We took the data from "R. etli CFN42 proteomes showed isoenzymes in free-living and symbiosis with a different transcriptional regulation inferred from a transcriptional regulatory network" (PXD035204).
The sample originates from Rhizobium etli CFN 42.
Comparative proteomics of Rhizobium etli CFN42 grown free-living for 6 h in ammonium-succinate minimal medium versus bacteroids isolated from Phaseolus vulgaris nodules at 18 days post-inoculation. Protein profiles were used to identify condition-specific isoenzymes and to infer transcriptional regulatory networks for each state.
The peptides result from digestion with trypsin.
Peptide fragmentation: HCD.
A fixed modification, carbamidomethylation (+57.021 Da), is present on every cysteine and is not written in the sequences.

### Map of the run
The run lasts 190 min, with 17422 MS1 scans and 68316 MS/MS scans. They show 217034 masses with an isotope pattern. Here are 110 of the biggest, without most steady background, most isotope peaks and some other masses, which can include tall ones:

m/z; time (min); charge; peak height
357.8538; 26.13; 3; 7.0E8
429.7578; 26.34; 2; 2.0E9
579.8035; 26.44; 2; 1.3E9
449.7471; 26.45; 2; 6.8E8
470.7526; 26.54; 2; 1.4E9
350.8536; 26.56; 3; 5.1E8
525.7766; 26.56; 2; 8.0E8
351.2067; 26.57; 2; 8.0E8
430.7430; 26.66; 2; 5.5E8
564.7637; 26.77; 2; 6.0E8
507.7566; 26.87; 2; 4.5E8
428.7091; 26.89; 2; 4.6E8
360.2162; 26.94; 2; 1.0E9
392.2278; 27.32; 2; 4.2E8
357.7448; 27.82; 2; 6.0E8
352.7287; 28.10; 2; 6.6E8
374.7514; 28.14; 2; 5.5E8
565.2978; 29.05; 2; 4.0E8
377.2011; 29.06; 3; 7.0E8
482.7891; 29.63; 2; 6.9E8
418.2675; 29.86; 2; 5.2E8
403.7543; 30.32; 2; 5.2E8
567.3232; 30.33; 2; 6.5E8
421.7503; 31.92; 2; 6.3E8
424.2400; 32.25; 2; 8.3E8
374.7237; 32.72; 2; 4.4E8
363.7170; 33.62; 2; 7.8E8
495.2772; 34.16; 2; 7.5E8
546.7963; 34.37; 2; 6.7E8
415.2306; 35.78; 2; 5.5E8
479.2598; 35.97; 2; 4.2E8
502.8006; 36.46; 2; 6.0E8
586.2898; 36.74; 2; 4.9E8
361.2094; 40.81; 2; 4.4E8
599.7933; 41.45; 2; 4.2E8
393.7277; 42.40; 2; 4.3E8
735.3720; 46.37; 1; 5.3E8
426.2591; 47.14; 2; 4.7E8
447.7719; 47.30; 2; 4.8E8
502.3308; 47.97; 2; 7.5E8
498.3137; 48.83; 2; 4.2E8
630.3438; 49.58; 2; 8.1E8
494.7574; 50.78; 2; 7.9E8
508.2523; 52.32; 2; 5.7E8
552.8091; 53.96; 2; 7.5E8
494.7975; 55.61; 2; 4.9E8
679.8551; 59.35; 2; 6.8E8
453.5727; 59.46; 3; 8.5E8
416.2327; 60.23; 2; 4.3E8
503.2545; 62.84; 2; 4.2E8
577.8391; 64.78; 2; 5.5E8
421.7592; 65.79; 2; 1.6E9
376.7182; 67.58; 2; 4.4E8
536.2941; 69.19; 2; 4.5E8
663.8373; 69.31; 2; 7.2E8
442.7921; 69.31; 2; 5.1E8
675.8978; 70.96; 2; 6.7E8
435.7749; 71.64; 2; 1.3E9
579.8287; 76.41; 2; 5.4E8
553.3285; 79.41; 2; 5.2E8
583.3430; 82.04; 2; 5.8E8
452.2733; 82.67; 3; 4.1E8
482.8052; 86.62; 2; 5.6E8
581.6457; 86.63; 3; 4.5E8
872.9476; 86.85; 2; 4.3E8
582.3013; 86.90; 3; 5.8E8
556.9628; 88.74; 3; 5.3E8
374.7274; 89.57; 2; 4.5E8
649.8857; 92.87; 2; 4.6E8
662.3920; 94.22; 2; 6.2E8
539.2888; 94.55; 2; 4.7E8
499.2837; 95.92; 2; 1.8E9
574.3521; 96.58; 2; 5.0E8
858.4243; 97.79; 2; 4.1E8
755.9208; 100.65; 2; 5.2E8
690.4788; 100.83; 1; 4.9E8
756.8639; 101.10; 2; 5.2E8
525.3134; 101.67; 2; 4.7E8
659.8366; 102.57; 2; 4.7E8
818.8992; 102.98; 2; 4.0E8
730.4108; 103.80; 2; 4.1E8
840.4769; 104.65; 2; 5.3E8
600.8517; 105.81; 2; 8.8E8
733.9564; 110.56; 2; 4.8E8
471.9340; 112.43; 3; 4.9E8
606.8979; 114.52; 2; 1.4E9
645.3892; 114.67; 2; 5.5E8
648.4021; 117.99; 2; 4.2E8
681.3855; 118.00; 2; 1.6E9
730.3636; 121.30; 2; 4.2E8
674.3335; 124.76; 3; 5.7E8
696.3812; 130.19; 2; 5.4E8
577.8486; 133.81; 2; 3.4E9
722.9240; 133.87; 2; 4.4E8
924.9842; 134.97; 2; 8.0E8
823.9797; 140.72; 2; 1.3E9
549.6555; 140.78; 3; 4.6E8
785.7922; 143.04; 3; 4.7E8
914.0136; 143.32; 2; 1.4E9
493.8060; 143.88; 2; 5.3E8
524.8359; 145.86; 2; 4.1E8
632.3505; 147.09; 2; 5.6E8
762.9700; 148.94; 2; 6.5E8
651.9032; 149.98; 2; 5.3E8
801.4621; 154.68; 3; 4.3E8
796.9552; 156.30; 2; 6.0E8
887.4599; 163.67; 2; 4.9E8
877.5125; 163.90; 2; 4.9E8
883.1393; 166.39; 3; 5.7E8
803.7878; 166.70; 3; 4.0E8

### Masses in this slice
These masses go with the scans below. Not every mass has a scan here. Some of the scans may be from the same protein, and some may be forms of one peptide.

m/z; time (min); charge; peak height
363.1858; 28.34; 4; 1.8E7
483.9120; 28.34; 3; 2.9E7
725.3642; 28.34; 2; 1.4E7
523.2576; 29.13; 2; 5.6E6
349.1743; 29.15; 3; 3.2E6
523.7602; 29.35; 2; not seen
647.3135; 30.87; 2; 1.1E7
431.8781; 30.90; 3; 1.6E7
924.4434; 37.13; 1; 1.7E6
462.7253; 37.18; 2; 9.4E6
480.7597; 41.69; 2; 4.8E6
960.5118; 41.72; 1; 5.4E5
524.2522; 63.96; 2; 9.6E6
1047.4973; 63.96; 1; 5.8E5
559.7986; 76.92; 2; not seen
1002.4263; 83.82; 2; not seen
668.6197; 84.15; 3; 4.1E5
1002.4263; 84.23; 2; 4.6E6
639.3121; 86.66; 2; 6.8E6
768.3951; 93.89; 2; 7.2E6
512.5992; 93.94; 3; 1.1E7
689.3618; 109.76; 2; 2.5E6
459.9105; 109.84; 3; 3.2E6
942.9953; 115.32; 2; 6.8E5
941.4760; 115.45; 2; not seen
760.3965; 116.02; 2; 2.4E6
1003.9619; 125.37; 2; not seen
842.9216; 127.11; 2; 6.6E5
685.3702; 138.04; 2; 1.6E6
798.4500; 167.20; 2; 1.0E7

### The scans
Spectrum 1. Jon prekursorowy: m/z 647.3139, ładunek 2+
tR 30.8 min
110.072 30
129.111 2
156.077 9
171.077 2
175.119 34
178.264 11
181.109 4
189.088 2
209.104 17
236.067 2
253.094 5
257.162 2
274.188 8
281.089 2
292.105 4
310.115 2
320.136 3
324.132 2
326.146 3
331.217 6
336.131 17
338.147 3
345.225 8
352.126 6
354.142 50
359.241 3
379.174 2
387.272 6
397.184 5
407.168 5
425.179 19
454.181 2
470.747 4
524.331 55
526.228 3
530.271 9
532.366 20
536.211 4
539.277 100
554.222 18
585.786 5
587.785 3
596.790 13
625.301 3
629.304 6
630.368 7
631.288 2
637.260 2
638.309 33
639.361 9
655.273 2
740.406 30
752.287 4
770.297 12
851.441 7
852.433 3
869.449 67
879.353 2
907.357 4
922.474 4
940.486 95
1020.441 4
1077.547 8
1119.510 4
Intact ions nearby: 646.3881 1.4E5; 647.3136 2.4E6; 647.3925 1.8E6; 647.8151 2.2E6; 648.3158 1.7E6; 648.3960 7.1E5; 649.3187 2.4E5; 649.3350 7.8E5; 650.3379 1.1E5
Marked peaks:
ion	m/z
y1 +R	175.119
y2 +V	274.188
y3 +L	387.272
y4 +H	524.331
y5 +D	639.361
y6 +T	740.406
y7 +E	869.449
y8 +A	940.486
y8^2	470.747
y9 +H	1077.547
y9^2	539.277
y10^2 +D	596.790
b3 +TDH	354.142
b4 +A	425.179
b5 +E	554.222
b6 +T	655.273
b7 +D	770.297
b8 +H	907.357
b8^2	454.181
b9 +L	1020.441
b10 +V	1119.510
y2-NH3	257.162
y7-H2O	851.441
y8-H2O	922.474
y9-H2O^2	530.271
y10-H2O^2	587.785
b3-H2O	336.131
b4-H2O	407.168
b5-H2O	536.211
b6-H2O	637.260
b7-H2O	752.287
a2	189.088
a3	326.146
a4	397.184
a5	526.228
p-H2O^2	638.309
internal HA-CO	181.109
internal HA	209.104
internal DH	253.094
internal HAE-H2O	320.136
internal DHA	324.132
internal HAE	338.147
imm H	110.072
Assignment: TDHAETDHLVR (confidence 0.99)

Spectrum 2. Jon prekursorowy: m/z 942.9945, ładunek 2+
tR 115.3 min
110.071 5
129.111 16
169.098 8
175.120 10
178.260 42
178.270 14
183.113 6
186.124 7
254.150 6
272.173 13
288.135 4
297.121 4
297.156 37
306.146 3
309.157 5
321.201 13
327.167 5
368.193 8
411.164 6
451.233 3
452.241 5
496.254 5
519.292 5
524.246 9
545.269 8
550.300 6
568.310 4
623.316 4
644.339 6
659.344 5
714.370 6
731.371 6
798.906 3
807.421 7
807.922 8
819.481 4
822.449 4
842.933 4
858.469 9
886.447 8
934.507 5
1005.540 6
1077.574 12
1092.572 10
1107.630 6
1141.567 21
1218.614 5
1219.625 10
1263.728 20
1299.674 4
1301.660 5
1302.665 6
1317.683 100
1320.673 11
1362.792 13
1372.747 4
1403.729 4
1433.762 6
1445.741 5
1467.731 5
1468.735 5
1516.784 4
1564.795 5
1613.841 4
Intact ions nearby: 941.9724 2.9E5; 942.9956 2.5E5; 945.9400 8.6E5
Marked peaks:
ion	m/z
y1 +R	175.120
y2 +P	272.173
y5 +SGE	545.269
y6 +V	644.339
y8 +TL	858.469
y9 +F	1005.540
y10 +S	1092.572
y12 +PQ	1317.683
y12^2	659.344
y13 +Q	1445.741
y14 +A	1516.784
y15^2 +P	807.421
y16^2 +A	842.933
b6	568.310
y12-H2O	1299.674
y13-H2O^2	714.370
y15-NH3^2	798.906
b2-H2O	183.113
b3-H2O	254.150
b6-H2O	550.300
internal PAQ	297.156
internal APAQ	368.193
y15^2 13C	807.922
Assignment: VTAPAQPQSFTLVSGEPR (confidence 0.99)

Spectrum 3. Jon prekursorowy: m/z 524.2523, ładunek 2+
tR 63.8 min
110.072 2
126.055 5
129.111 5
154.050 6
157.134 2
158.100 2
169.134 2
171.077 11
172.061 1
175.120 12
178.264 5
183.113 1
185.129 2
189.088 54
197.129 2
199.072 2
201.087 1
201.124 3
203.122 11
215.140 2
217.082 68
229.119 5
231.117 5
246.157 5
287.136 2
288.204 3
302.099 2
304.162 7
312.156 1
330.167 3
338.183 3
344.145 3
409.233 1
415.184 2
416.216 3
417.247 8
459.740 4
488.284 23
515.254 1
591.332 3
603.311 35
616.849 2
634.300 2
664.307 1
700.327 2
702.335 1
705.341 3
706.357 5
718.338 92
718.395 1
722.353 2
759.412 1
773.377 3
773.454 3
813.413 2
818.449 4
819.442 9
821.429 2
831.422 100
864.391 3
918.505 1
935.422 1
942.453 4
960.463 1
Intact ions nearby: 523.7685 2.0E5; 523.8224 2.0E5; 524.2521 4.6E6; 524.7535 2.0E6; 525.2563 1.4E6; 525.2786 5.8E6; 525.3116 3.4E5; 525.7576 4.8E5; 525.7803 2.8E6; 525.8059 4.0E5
Marked peaks:
ion	m/z
y1 +R	175.120
y2 +E	304.162
y3 +I	417.247
y4 +A	488.284
y5 +D	603.311
y6 +D	718.338
y7 +I	831.422
y7^2	416.216
y8 +E	960.463
b2 +SE	217.082
b3 +I	330.167
y2-NH3	287.136
y6-H2O	700.327
y7-H2O	813.413
y8-H2O	942.453
b2-H2O	199.072
b3-H2O	312.156
a2	189.088
internal AI-CO	157.134
internal AI	185.129
internal ID-CO	201.124
internal ID	229.119
internal DDA	302.099
internal IDD	344.145
internal IDDA	415.184
Assignment: SEIDDAIER (confidence 0.99)

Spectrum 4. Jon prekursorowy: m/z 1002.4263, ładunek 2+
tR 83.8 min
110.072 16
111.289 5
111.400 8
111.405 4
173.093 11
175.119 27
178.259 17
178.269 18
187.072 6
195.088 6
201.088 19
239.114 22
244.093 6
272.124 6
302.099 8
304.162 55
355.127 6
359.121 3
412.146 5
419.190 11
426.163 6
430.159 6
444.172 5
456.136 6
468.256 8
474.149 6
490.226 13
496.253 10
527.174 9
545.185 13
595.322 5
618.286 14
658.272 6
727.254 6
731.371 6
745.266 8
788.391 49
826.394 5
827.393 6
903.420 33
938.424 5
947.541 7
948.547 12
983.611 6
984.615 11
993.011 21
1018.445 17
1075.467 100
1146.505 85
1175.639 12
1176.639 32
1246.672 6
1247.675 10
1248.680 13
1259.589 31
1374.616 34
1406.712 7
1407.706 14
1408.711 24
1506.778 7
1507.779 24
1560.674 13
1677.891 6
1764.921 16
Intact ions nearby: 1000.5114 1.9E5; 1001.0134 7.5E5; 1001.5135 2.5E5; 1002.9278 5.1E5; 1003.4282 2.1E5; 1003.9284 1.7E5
Marked peaks:
ion	m/z
y1 +R	175.119
y2 +E	304.162
y3 +D	419.190
y4 +A	490.226
y5 +Q	618.286
y6 +L	731.371
y7 +G	788.391
y8 +D	903.420
y9 +D	1018.445
y10 +G	1075.467
y11 +A	1146.505
y12 +L	1259.589
y13 +D	1374.616
y15 +GE	1560.674
b2 +AE	201.088
b3 +A	272.124
b5 +GD	444.172
b8 +GED	745.266
b5-H2O	426.163
b8-H2O	727.254
a2	173.093
internal GE	187.072
internal AGD	244.093
internal DGE	302.099
internal GDGE	359.121
Assignment: AEAGDGEDLAGDDGLQADER (confidence 0.99)

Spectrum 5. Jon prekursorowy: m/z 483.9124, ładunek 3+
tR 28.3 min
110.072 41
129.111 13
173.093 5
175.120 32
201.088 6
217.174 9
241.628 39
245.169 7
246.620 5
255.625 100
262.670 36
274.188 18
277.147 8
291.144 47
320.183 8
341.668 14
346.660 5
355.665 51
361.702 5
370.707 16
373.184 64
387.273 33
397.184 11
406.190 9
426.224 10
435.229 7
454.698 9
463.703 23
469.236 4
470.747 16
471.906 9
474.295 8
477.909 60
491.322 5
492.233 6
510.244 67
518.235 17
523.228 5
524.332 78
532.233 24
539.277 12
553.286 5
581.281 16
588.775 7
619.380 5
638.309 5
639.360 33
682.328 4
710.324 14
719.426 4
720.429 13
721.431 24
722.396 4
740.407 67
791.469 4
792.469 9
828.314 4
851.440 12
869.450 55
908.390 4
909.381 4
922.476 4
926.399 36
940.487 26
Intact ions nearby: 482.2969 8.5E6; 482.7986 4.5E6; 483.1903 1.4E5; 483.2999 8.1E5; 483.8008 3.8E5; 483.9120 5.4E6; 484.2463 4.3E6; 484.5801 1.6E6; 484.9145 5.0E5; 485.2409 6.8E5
Compared with scan 1, this peptide measures about 156.10 Da heavier. Shared peaks include that scan's y3, y4, y5, y6, y7, y8, y8^2 and y9^2. Shifted by that mass, divided by the ion's charge: that scan's b3 to 510.244 (b4 here), b4 to 581.281 (b5 here), b5 to 710.324 (b6 here), b7 to 926.399 (b8 here), b8^2 to 532.233 (b9^2 here).
Marked peaks:
ion	m/z
y1 +R	175.120
y2 +V	274.188
y3 +L	387.273
y4 +H	524.332
y4^2	262.670
y5 +D	639.360
y5^2	320.183
y6 +T	740.407
y6^2	370.707
y7 +E	869.450
y7^2	435.229
y8 +A	940.487
y8^2	470.747
y9^2 +H	539.277
b3 +RTD	373.184
b4 +H	510.244
b4^2	255.625
b5 +A	581.281
b5^2	291.144
b6 +E	710.324
b6^2	355.665
b7^2 +T	406.190
b8 +D	926.399
b8^2	463.703
b9^2 +H	532.233
b10^2 +L	588.775
b11^2 +V	638.309
y6-H2O	722.396
y6-H2O^2	361.702
y7-H2O	851.440
y7-H2O^2	426.224
y8-H2O	922.476
b4-H2O	492.233
b4-H2O^2	246.620
b6-H2O^2	346.660
b7-H2O^2	397.184
b8-H2O	908.390
b8-NH3	909.381
b8-H2O^2	454.698
b9-H2O^2	523.228
a5	553.286
a6	682.328
p-H2O^3	477.909
internal AE-CO	173.093
internal AE	201.088
imm H	110.072
Assignment: RTDHAETDHLVR (confidence 0.99)

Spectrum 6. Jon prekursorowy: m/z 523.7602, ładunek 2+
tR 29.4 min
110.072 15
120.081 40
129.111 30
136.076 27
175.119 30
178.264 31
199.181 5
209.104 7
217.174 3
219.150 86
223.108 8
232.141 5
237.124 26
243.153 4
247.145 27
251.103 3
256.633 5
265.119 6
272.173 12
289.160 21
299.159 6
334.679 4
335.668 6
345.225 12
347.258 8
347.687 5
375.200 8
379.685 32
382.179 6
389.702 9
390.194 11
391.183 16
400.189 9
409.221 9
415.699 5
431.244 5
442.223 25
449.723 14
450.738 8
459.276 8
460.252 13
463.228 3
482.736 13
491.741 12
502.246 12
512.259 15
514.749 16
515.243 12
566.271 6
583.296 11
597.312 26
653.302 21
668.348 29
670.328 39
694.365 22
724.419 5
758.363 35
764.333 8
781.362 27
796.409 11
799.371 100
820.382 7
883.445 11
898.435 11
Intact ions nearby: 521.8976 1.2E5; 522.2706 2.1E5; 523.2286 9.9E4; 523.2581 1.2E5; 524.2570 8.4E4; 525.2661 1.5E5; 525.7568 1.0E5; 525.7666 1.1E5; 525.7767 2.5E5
Marked peaks:
ion	m/z
y1 +R	175.119
y3 +AE	375.200
y4 +H	512.259
y4^2	256.633
y5 +A	583.296
y6 +S	670.328
y6^2	335.668
y7 +E	799.371
y7^2	400.189
y8 +V	898.435
y8^2	449.723
b2 +FV	247.145
y5-NH3	566.271
y7-H2O	781.362
y7-H2O^2	391.183
b6-H2O	653.302
a2	219.150
p-NH3^2	514.749
internal AH	209.104
imm H	110.072
imm F	120.081
Assignment: FVESAHAER selected as M+1 (confidence 0.99)

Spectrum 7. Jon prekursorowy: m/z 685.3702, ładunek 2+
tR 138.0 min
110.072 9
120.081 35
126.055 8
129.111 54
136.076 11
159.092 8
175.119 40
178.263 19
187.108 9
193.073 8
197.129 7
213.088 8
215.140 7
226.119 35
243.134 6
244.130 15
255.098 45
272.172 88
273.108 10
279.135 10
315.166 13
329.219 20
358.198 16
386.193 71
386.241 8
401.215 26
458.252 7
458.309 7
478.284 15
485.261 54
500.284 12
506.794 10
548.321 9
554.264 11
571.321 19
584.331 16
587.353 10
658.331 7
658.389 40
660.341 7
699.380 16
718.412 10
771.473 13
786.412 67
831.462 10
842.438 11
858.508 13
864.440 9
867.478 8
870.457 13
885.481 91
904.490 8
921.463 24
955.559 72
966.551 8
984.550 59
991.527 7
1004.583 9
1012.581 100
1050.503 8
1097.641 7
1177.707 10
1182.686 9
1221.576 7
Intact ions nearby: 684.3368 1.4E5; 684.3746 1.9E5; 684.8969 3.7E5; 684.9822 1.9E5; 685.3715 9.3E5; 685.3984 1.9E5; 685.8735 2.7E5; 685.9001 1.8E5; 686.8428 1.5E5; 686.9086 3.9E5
Marked peaks:
ion	m/z
y1 +R	175.119
y2 +P	272.172
y3 +E	401.215
y4 +V	500.284
y5 +A	571.321
y6 +Q	699.380
y7 +S	786.412
y8 +V	885.481
y9 +V	984.550
y10 +I	1097.641
b2 +(ac)-TE	273.108
b3 +I	386.193
b4 +V	485.261
b5 +V	584.331
b8 +SQA	870.457
y8-H2O	867.478
b2-H2O	255.098
a3	358.198
internal EI-CO	215.140
internal EI	243.134
internal VSQ	315.166
Assignment: (ac)-TEIVVSQAVEPR (confidence 0.99)
Another precursor seems to contribute: VSGLGPSIAEAIVR, 2+, precursor 684.90. Ions: b2 187.108, b3 244.130, y4 458.309, y5 587.353, y6 658.389, y7 771.473, y8 858.508, y9 955.559, y10 1012.581, y12 1182.686

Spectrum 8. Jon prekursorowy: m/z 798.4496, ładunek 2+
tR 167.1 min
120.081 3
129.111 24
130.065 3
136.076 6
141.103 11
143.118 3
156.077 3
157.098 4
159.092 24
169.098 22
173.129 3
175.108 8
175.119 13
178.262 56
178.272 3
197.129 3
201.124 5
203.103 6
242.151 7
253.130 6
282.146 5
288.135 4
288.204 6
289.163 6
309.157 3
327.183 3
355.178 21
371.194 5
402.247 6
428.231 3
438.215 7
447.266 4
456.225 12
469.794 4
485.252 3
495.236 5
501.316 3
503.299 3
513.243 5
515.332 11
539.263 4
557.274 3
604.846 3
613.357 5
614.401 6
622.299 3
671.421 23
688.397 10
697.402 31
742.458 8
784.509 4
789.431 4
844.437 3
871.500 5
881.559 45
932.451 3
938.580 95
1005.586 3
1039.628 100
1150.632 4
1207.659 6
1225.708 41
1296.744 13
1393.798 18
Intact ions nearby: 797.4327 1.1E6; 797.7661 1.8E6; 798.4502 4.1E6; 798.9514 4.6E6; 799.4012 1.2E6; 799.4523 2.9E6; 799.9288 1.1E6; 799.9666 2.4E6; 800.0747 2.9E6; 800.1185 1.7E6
Marked peaks:
ion	m/z
y1 +R	175.119
y2 +N	289.163
y3 +I	402.247
y4 +L	515.332
y5 +V	614.401
y6 +G	671.421
y7 +L	784.509
y8 +P	881.559
y9 +G	938.580
y9^2	469.794
y10 +T	1039.628
y11 +W	1225.708
y11^2	613.357
y12 +A	1296.744
y13 +P	1393.798
y13^2	697.402
b2 +TT	203.103
b4 +PA	371.194
b5 +W	557.274
y11-NH3^2	604.846
y13-H2O^2	688.397
b3-H2O	282.146
b5-H2O	539.263
a2	175.108
internal PA-CO	141.103
internal GV	157.098
internal PA	169.098
internal WT	288.135
internal PAW	355.178
internal TPAW	456.225
internal PAWTG	513.243
imm W	159.092
Assignment: TTPAWTGPLGVLINR (confidence 0.99)

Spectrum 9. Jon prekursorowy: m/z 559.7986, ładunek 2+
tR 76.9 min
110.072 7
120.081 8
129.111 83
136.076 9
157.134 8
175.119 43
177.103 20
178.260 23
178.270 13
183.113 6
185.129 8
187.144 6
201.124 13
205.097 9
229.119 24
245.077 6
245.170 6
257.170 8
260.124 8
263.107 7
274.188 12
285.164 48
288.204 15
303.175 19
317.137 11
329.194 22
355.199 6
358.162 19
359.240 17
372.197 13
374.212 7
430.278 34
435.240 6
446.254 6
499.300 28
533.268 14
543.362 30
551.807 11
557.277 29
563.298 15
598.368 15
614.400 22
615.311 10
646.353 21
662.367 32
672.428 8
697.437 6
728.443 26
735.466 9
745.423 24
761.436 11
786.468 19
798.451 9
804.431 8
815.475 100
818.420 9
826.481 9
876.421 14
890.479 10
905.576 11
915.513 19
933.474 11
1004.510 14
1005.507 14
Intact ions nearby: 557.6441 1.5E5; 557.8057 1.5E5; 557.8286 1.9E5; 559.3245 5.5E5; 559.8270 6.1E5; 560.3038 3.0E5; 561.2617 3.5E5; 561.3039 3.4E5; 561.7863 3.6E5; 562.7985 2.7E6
Marked peaks:
ion	m/z
y1 +R	175.119
y2 +I	288.204
y3 +M(ox)	435.240
y4 +Q	563.298
y5 +V	662.367
y6 +V	761.436
y7 +E	890.479
y8 +D	1005.507
b2 +LD	229.119
b3 +E	358.162
y4-CH4SO	499.300
y5-CH4SO	598.368
y6-CH4SO	697.437
y7-CH4SO	826.481
a2	201.124
Assignment: LDEVVQM(ox)IR (confidence 0.99)

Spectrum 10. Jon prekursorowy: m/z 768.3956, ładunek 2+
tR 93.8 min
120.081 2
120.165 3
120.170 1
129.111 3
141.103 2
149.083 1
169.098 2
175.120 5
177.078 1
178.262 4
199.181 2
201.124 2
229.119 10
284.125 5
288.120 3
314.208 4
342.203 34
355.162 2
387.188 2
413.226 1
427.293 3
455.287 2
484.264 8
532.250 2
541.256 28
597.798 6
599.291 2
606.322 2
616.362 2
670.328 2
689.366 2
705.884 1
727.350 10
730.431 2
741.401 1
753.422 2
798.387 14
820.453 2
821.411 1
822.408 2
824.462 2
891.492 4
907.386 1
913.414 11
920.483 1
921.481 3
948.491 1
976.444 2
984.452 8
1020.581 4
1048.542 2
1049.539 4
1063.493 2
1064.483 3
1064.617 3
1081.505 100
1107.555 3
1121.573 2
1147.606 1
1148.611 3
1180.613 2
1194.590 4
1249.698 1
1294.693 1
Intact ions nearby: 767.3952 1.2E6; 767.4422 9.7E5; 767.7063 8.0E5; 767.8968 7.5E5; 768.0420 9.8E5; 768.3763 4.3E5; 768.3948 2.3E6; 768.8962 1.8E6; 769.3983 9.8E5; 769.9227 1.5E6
Marked peaks:
ion	m/z
y1 +R	175.120
y3 +TH	413.226
y4 +A	484.264
y5 +D	599.291
y6 +A	670.328
y7 +G	727.350
y8 +A	798.387
y9 +D	913.414
y10 +A	984.452
y11 +P	1081.505
y11^2	541.256
y12 +L	1194.590
y12^2	597.798
b2 +LD	229.119
b3 +I	342.203
b4 +L	455.287
y11-H2O	1063.493
y11-NH3	1064.483
y11-H2O^2	532.250
a2	201.124
a3	314.208
a4	427.293
internal PA-CO	141.103
internal PA	169.098
internal PAD	284.125
internal DAT	288.120
internal PADA	355.162
Assignment: LDILPADAGADATHR (confidence 0.99)

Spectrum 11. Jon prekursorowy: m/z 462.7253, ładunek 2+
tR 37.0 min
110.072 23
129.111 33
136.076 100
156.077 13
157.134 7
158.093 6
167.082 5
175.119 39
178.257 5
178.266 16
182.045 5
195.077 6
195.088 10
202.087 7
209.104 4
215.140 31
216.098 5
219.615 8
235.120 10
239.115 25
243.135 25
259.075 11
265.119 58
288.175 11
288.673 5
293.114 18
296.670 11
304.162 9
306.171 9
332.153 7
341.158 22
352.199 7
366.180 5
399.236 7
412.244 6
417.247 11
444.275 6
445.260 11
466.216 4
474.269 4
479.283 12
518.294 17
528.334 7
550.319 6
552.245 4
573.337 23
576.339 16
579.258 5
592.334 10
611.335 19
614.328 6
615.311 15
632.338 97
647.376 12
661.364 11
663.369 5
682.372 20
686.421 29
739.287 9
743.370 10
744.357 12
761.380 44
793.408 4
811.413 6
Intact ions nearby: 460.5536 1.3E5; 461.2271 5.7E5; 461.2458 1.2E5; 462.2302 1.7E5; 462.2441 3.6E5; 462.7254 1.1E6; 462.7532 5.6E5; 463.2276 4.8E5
Marked peaks:
ion	m/z
y1 +R	175.119
y2 +E	304.162
y3 +L	417.247
y4 +T	518.294
y5 +N	632.338
y6 +E	761.380
b2 +YE	293.114
y1-NH3	158.093
y3-H2O	399.236
y5-H2O	614.328
y5-NH3	615.311
y6-H2O	743.370
y6-NH3	744.357
a2	265.119
internal TL	215.140
internal NT	216.098
internal LE	243.135
imm Y	136.076
Assignment: YENTLER (confidence 0.99)
Another precursor seems to contribute: THIVEVAR, 2+, precursor 462.77. Ions: b2 239.115, b3 352.199, y4 474.269, y5 573.337, y6 686.421

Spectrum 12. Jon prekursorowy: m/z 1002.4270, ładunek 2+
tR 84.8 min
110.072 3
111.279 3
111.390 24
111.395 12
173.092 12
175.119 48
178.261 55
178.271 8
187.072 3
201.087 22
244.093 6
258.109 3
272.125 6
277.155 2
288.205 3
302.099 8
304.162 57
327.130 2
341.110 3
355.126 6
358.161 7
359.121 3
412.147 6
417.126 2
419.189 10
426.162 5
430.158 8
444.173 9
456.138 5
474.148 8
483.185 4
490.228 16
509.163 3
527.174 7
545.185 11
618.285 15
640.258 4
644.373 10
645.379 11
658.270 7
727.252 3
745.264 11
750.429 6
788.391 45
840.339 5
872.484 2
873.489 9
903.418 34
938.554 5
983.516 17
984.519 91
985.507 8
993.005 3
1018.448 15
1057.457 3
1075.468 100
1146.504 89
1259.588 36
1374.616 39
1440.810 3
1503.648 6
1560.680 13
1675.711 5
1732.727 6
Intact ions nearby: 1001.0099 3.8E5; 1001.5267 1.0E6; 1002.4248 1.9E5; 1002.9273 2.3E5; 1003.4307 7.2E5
Same precursor as scan 4. Recurring here: that scan's y7, y8, y9, y10, y11, y12, y13 and y15.
Marked peaks:
ion	m/z
y1 +R	175.119
y2 +E	304.162
y3 +D	419.189
y4 +A	490.228
y5 +Q	618.285
y7 +GL	788.391
y8 +D	903.418
y9 +D	1018.448
y10 +G	1075.468
y11 +A	1146.504
y12 +L	1259.588
y13 +D	1374.616
y14 +E	1503.648
y15 +G	1560.680
y16 +D	1675.711
y17 +G	1732.727
b2 +AE	201.087
b3 +A	272.125
b5 +GD	444.173
b8 +GED	745.264
y10-H2O	1057.457
b5-H2O	426.162
b6-H2O	483.185
b8-H2O	727.252
b9-H2O	840.339
a2	173.092
internal GE	187.072
internal AGD	244.093
internal EAG	258.109
internal DGE	302.099
internal EDL	358.161
internal GDGE	359.121
internal DGED	417.126
Assignment: AEAGDGEDLAGDDGLQADER (confidence 0.99)

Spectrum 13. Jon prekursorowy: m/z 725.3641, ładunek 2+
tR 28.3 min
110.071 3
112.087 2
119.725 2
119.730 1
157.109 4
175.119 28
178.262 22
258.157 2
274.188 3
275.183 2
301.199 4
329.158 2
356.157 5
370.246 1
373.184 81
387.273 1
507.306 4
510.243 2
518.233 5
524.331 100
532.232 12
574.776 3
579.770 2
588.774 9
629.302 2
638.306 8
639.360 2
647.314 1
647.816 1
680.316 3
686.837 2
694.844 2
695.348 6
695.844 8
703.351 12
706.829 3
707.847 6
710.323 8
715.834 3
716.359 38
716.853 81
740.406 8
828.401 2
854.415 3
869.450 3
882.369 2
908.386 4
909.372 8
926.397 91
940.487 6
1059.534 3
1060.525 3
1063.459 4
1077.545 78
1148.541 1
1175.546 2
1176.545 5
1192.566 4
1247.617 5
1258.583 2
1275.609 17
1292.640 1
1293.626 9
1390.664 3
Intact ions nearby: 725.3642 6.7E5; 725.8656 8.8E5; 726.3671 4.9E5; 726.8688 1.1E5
The same neutral mass as scan 5, at another charge and at about the same time. The peaks in common include scan 5's y1, y2, y3, y4, y5, y6, y7 and y8.
Marked peaks:
ion	m/z
y1 +R	175.119
y2 +V	274.188
y3 +L	387.273
y4 +H	524.331
y5 +D	639.360
y6 +T	740.406
y7 +E	869.450
y8 +A	940.487
y9 +H	1077.545
y10 +D	1192.566
y11 +T	1293.626
y11^2	647.314
b2 +RT	258.157
b3 +D	373.184
b4 +H	510.243
b6 +AE	710.323
b8 +TD	926.397
b9 +H	1063.459
b9^2	532.232
b10 +L	1176.545
b10^2	588.774
b11 +V	1275.609
b11^2	638.306
y1-H2O	157.109
y3-NH3	370.246
y4-NH3	507.306
y9-H2O	1059.534
y9-NH3	1060.525
y10-NH3	1175.546
b3-NH3	356.157
b8-H2O	908.386
b8-NH3	909.372
b10-H2O^2	579.770
b11-NH3	1258.583
b11-H2O^2	629.302
a10	1148.541
a11	1247.617
p-H2O^2	716.359
p-NH3^2	716.853
imm H	110.071
imm R-NH3	112.087
y11^2 13C	647.816
Assignment: RTDHAETDHLVR (confidence 0.99)

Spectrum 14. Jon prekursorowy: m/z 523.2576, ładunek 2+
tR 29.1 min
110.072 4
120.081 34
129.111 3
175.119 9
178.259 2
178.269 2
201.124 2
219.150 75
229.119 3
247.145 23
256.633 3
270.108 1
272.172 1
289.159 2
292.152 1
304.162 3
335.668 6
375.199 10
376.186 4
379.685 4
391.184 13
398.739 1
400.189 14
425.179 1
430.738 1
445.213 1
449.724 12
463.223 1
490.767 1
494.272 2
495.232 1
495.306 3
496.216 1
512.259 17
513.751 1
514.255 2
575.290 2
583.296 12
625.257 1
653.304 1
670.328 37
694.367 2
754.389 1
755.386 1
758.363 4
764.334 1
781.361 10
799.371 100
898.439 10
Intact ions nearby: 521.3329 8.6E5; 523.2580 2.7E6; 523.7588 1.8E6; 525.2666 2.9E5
Marked peaks:
ion	m/z
y1 +R	175.119
y2 +E	304.162
y3 +A	375.199
y4 +H	512.259
y4^2	256.633
y5 +A	583.296
y5^2	292.152
y6 +S	670.328
y6^2	335.668
y7 +E	799.371
y7^2	400.189
y8 +V	898.439
y8^2	449.724
b2 +FV	247.145
b3 +E	376.186
b4 +S	463.223
y4-NH3	495.232
y7-H2O	781.361
y7-H2O^2	391.184
b4-H2O	445.213
b6-H2O	653.304
a2	219.150
p-H2O^2	514.255
internal VE-CO	201.124
internal VE	229.119
internal ESAH	425.179
imm H	110.072
imm F	120.081
Assignment: FVESAHAER (confidence 0.99)

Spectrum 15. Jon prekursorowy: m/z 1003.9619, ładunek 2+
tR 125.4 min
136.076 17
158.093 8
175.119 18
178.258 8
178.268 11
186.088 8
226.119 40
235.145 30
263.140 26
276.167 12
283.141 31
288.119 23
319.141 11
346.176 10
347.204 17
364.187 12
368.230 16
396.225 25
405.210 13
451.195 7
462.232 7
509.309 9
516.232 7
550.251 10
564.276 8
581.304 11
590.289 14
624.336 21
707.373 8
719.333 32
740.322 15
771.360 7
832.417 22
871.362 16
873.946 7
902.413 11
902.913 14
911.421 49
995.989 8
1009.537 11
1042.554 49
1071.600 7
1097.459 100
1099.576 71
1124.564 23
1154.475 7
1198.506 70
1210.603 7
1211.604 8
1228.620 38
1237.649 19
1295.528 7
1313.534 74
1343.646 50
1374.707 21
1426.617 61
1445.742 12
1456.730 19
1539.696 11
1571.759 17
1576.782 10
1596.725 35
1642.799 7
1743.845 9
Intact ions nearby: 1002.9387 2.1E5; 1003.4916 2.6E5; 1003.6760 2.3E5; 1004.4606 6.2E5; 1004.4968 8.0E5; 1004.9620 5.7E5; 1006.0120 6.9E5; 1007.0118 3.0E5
Marked peaks:
ion	m/z
y1 +R	175.119
y2 +T	276.167
y3 +E	405.210
y6 +GYD	740.322
y7 +M	871.362
y9 +PE	1097.459
y10 +T	1198.506
y11 +D	1313.534
y12 +L	1426.617
y13 +L	1539.696
y14 +G	1596.725
y16^2 +PQ	911.421
b2 +NA	186.088
b3 +P	283.141
b6 +QGL	581.304
y11-H2O	1295.528
y16-H2O^2	902.413
y16-NH3^2	902.913
b5-NH3	451.195
b6-NH3	564.276
a2	158.093
internal PQ	226.119
internal PQGL	396.225
internal PQGLL	509.309
internal PQGLLD	624.336
imm Y	136.076
Assignment: NAPQGLLDTPEMGYDETR (confidence 0.99)

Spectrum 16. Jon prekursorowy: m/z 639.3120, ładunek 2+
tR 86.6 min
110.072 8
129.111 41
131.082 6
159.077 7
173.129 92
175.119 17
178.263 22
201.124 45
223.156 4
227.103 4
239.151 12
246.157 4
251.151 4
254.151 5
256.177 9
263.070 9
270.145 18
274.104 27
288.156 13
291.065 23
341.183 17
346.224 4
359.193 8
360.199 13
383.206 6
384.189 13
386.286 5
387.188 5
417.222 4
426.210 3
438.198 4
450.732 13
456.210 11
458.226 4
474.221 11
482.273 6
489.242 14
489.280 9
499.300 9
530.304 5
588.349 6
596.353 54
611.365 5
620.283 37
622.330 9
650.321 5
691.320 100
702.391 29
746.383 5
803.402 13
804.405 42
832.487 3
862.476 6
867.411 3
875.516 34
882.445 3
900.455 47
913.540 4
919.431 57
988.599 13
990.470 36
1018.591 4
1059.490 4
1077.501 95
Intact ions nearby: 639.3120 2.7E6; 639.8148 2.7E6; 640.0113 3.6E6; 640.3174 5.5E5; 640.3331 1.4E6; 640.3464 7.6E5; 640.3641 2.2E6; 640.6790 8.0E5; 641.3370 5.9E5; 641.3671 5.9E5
Marked peaks:
ion	m/z
y1 +R	175.119
y2 +A	246.157
y3 +N	360.199
y4 +E	489.242
y5 +M	620.283
y6 +A	691.320
y7 +I	804.405
y8 +D	919.431
y9 +A	990.470
y10 +S	1077.501
b2 +SL	201.124
b3 +S	288.156
b4 +A	359.193
b5 +D	474.221
y10-H2O	1059.490
b3-H2O	270.145
b4-H2O	341.183
b5-H2O	456.210
a2	173.129
internal SA-CO	131.082
internal SA	159.077
internal SAD	274.104
internal LSAD	387.188
Assignment: SLSADIAMENAR (confidence 0.99)

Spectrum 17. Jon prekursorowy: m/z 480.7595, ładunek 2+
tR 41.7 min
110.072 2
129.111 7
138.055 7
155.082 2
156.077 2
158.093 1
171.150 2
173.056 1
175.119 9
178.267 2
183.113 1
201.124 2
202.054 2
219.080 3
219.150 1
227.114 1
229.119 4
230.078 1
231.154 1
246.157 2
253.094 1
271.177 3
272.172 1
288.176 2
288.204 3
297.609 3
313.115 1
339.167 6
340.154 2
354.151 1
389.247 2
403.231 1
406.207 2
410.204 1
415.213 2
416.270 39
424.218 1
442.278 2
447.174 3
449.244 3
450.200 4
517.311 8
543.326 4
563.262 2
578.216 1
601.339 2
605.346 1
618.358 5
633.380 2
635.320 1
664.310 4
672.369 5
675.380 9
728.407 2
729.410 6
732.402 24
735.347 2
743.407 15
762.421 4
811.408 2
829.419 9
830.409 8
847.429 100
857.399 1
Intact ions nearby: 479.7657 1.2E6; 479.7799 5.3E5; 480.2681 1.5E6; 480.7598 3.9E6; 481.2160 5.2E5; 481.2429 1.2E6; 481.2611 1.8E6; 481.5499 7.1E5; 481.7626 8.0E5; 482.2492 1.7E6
Marked peaks:
ion	m/z
y1 +R	175.119
y2 +L	288.204
y4 +TQ	517.311
y5 +T	618.358
y6 +G	675.380
y7 +G	732.402
y8 +N(deam)	847.429
y8^2	424.218
b2 +IN(deam)	229.119
y1-NH3	158.093
y2-NH3	271.177
y8-H2O	829.419
y8-NH3	830.409
y8-H2O^2	415.213
a2	201.124
internal N(deam)G	173.056
internal N(deam)GG	230.078
Assignment: IN(deam)GGTTQLR (confidence 0.99)

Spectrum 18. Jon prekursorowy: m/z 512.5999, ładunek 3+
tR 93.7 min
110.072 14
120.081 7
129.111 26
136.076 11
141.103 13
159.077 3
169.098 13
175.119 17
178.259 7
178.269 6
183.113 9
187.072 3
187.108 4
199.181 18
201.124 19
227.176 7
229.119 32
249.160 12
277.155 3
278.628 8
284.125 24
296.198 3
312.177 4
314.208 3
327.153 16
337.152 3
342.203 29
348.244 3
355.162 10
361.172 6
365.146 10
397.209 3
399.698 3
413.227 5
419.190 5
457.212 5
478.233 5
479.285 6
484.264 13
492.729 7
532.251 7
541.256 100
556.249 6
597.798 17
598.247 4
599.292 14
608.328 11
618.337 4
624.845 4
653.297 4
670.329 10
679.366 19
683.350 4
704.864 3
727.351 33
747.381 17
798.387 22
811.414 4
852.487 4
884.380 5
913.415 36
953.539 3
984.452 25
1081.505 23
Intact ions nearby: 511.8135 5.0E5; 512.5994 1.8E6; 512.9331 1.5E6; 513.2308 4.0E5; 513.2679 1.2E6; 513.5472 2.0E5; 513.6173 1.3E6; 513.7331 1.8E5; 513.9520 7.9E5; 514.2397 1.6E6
The same neutral mass as scan 10, in a different charge state and at about the same time. Shared peaks include scan 10's y6, y7, y8, y9, y10, y11, y11^2 and y12^2.
Marked peaks:
ion	m/z
y1 +R	175.119
y2 +H	312.177
y3 +T	413.227
y4 +A	484.264
y5 +D	599.292
y6 +A	670.329
y7 +G	727.351
y8 +A	798.387
y8^2	399.698
y9 +D	913.415
y9^2	457.212
y10 +A	984.452
y10^2	492.729
y11 +P	1081.505
y11^2	541.256
y12^2 +L	597.798
b2 +LD	229.119
b3 +I	342.203
y6-NH3	653.297
y6-NH3^2	327.153
y11-H2O^2	532.251
a2	201.124
a3	314.208
internal PA-CO	141.103
internal AD-CO	159.077
internal PA	169.098
internal AD	187.072
internal IL-CO	199.181
internal IL	227.176
internal PAD	284.125
internal PADA	355.162
internal LPAD	397.209
imm H	110.072
Assignment: LDILPADAGADATHR (confidence 0.99)

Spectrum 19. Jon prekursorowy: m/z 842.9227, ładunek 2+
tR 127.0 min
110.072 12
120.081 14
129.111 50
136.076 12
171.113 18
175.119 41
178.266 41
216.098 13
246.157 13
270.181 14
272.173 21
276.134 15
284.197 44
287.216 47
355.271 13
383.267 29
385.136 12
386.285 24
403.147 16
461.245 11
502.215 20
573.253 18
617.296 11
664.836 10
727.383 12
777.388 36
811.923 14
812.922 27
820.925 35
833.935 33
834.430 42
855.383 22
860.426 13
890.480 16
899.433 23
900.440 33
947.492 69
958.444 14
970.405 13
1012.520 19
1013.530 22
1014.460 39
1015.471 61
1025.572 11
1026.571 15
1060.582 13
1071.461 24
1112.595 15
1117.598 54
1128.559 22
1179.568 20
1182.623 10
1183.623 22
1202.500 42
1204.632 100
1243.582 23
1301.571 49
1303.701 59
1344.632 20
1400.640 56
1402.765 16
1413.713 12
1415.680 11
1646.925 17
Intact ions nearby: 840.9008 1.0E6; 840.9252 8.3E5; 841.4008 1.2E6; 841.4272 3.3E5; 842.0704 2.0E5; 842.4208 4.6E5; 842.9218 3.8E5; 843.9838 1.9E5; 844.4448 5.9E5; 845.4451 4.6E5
Marked peaks:
ion	m/z
y1 +R	175.119
y8	900.440
y10 +GG	1014.460
b2 +IG	171.113
b3 +V	270.181
imm Y	136.076
y10 13C	1015.471
Assignment: IGVATDIGGGSSYSMLR selected as M+1 (confidence 0.65); or anything else (confidence 0.35)

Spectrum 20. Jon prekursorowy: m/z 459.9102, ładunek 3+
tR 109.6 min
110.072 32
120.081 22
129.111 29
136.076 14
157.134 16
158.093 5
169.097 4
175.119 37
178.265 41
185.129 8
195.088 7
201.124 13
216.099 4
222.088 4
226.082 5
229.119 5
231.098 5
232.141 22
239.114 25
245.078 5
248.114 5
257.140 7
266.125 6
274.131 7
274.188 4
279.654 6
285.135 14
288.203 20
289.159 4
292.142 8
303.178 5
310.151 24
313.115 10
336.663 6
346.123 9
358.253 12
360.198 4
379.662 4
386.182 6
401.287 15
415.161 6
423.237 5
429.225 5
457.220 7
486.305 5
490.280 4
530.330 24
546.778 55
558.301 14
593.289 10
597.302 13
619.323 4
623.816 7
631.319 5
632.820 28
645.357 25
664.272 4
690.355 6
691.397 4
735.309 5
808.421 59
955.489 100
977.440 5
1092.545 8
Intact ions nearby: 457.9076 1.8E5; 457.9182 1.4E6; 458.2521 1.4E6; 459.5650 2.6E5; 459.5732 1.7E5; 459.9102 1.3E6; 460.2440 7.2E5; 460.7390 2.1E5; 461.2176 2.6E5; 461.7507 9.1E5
Marked peaks:
ion	m/z
y1 +R	175.119
y2 +I	288.203
y3 +L	401.287
y4 +E	530.330
y5 +D	645.357
y6 +Y	808.421
y7 +F	955.489
y8 +H	1092.545
y8^2	546.778
y9^2 +T	597.302
y10^2 +A	632.820
b2 +IA	185.129
b4 +TH	423.237
b8	977.440
y1-NH3	158.093
y10-H2O^2	623.816
a2	157.134
internal TH	239.114
internal DE	245.078
internal HF-CO	257.140
internal HF	285.135
internal ATH-H2O	292.142
internal ATH	310.151
internal THF	386.182
internal ATHF	457.220
imm H	110.072
imm F	120.081
imm Y	136.076
Assignment: IATHFYDELIR (confidence 0.99)

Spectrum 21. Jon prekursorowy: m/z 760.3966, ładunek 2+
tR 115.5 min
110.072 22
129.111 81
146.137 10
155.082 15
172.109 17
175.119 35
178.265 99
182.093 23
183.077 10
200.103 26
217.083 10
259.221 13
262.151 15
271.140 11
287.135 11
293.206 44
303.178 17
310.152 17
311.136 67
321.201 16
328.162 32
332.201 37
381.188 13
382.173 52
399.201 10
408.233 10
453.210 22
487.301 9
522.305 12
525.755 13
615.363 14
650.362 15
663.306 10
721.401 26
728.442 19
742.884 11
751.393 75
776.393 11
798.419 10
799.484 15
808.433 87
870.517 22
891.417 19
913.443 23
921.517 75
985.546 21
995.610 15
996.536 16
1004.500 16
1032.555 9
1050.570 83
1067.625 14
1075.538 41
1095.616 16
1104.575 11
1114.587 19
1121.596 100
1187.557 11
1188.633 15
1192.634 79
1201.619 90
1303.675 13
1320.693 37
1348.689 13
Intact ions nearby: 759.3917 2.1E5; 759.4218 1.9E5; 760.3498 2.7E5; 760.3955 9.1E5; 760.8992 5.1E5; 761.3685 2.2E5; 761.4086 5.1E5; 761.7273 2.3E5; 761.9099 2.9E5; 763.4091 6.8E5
Marked peaks:
ion	m/z
y1 +R	175.119
y2 +S	262.151
y4 +FL	522.305
y5 +Q	650.362
y6 +A	721.401
y7 +S	808.433
y8 +L	921.517
y9 +E	1050.570
y10 +A	1121.596
y11 +A	1192.634
y12 +Q	1320.693
b2 +QA	200.103
b3 +Q	328.162
b4 +A	399.201
y9-H2O	1032.555
y10-NH3	1104.575
y12-NH3	1303.675
b2-H2O	182.093
b2-NH3	183.077
b3-H2O	310.152
b3-NH3	311.136
b4-H2O	381.188
b4-NH3	382.173
b5-NH3	453.210
a2	172.109
p-H2O^2	751.393
internal AQA	271.140
internal SAQ	287.135
Assignment: QAQAAELSAQFLSR (confidence 0.99)

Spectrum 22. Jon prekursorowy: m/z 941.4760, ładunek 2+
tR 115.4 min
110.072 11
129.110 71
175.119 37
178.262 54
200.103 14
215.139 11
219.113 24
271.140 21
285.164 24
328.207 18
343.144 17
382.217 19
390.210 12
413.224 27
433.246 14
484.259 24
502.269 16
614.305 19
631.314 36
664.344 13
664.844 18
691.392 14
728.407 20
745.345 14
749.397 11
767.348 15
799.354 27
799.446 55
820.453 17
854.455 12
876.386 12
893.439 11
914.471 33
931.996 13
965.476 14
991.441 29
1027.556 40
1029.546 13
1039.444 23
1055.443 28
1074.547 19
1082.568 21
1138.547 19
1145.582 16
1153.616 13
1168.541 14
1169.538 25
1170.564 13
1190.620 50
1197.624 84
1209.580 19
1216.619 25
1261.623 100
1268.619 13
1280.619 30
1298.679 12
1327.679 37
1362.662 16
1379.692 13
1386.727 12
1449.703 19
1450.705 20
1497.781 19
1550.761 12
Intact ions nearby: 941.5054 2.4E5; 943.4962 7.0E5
Marked peaks:
ion	m/z
y1 +R	175.119
y9	965.476
y12 +PAQ	1261.623
y12^2	631.314
y13 +T	1362.662
y14 +S	1449.703
y15 +T	1550.761
b2 +FA	219.113
b4 +IT	433.246
y12-CH4SO	1197.624
y13-CH4SO	1298.679
b5-H2O	502.269
y14 13C	1450.705
Assignment: FAITSTPAQM(ox)EATSALAR (confidence 0.90)

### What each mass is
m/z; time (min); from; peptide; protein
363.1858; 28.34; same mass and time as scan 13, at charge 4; RTDHAETDHLVR; tpiA
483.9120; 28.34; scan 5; RTDHAETDHLVR; tpiA
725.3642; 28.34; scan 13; RTDHAETDHLVR; tpiA
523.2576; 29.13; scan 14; FVESAHAER; guaD
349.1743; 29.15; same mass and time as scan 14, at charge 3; FVESAHAER; guaD
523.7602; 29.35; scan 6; FVESAHAER selected as M+1; guaD
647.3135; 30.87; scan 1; TDHAETDHLVR; tpiA
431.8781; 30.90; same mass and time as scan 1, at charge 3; TDHAETDHLVR; tpiA
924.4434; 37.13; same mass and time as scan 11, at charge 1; YENTLER; prc
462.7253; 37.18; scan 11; YENTLER; prc
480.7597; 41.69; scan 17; IN(deam)GGTTQLR; prc
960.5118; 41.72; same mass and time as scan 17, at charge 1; IN(deam)GGTTQLR; prc
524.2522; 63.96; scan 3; SEIDDAIER; prc
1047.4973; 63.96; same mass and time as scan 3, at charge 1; SEIDDAIER; prc
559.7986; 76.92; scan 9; LDEVVQM(ox)IR; prc
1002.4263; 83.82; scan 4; AEAGDGEDLAGDDGLQADER; prc
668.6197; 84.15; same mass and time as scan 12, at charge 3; AEAGDGEDLAGDDGLQADER; prc
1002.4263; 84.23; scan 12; AEAGDGEDLAGDDGLQADER; prc
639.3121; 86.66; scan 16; SLSADIAMENAR; prc
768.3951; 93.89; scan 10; LDILPADAGADATHR; prc
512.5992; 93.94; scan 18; LDILPADAGADATHR; prc
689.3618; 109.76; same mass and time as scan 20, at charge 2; IATHFYDELIR; guaD
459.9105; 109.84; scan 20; IATHFYDELIR; guaD
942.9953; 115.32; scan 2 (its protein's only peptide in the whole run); VTAPAQPQSFTLVSGEPR; Hypothetical conserved protein (Q2KDC7) (rests on one peptide)
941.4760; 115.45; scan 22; FAITSTPAQM(ox)EATSALAR; guaD
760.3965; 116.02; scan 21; QAQAAELSAQFLSR; prc
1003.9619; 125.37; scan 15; NAPQGLLDTPEMGYDETR; guaD
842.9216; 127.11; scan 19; IGVATDIGGGSSYSMLR selected as M+1 (uncertain); guaD, if the peptide is right
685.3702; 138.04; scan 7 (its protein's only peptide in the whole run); (ac)-TEIVVSQAVEPR; thuF (rests on one peptide)
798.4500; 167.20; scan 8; TTPAWTGPLGVLINR; prc

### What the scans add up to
- Scans 1, 5 and 13: 2 peptides of Triosephosphate isomerase (tpiA, Q2K869). These scans cover residues 103-114 of its 256 residues.
- Scans 3, 4, 8, 9, 10, 11, 12, 16, 17, 18 and 21: 9 peptides of Tail-specific protease (prc, A0AAN1BK57). These scans cover residues 34-47, 91-99, 188-194, 294-302, 311-325, 447-461, 523-531 and 635-666 of its 705 residues.
- Scans 6, 14, 15, 20 and 22: 4 peptides of Guanine deaminase (guaD, Q2K5J0). These scans cover residues 107-126, 167-184 and 204-221 of its 436 residues. Scan 19 may belong here too.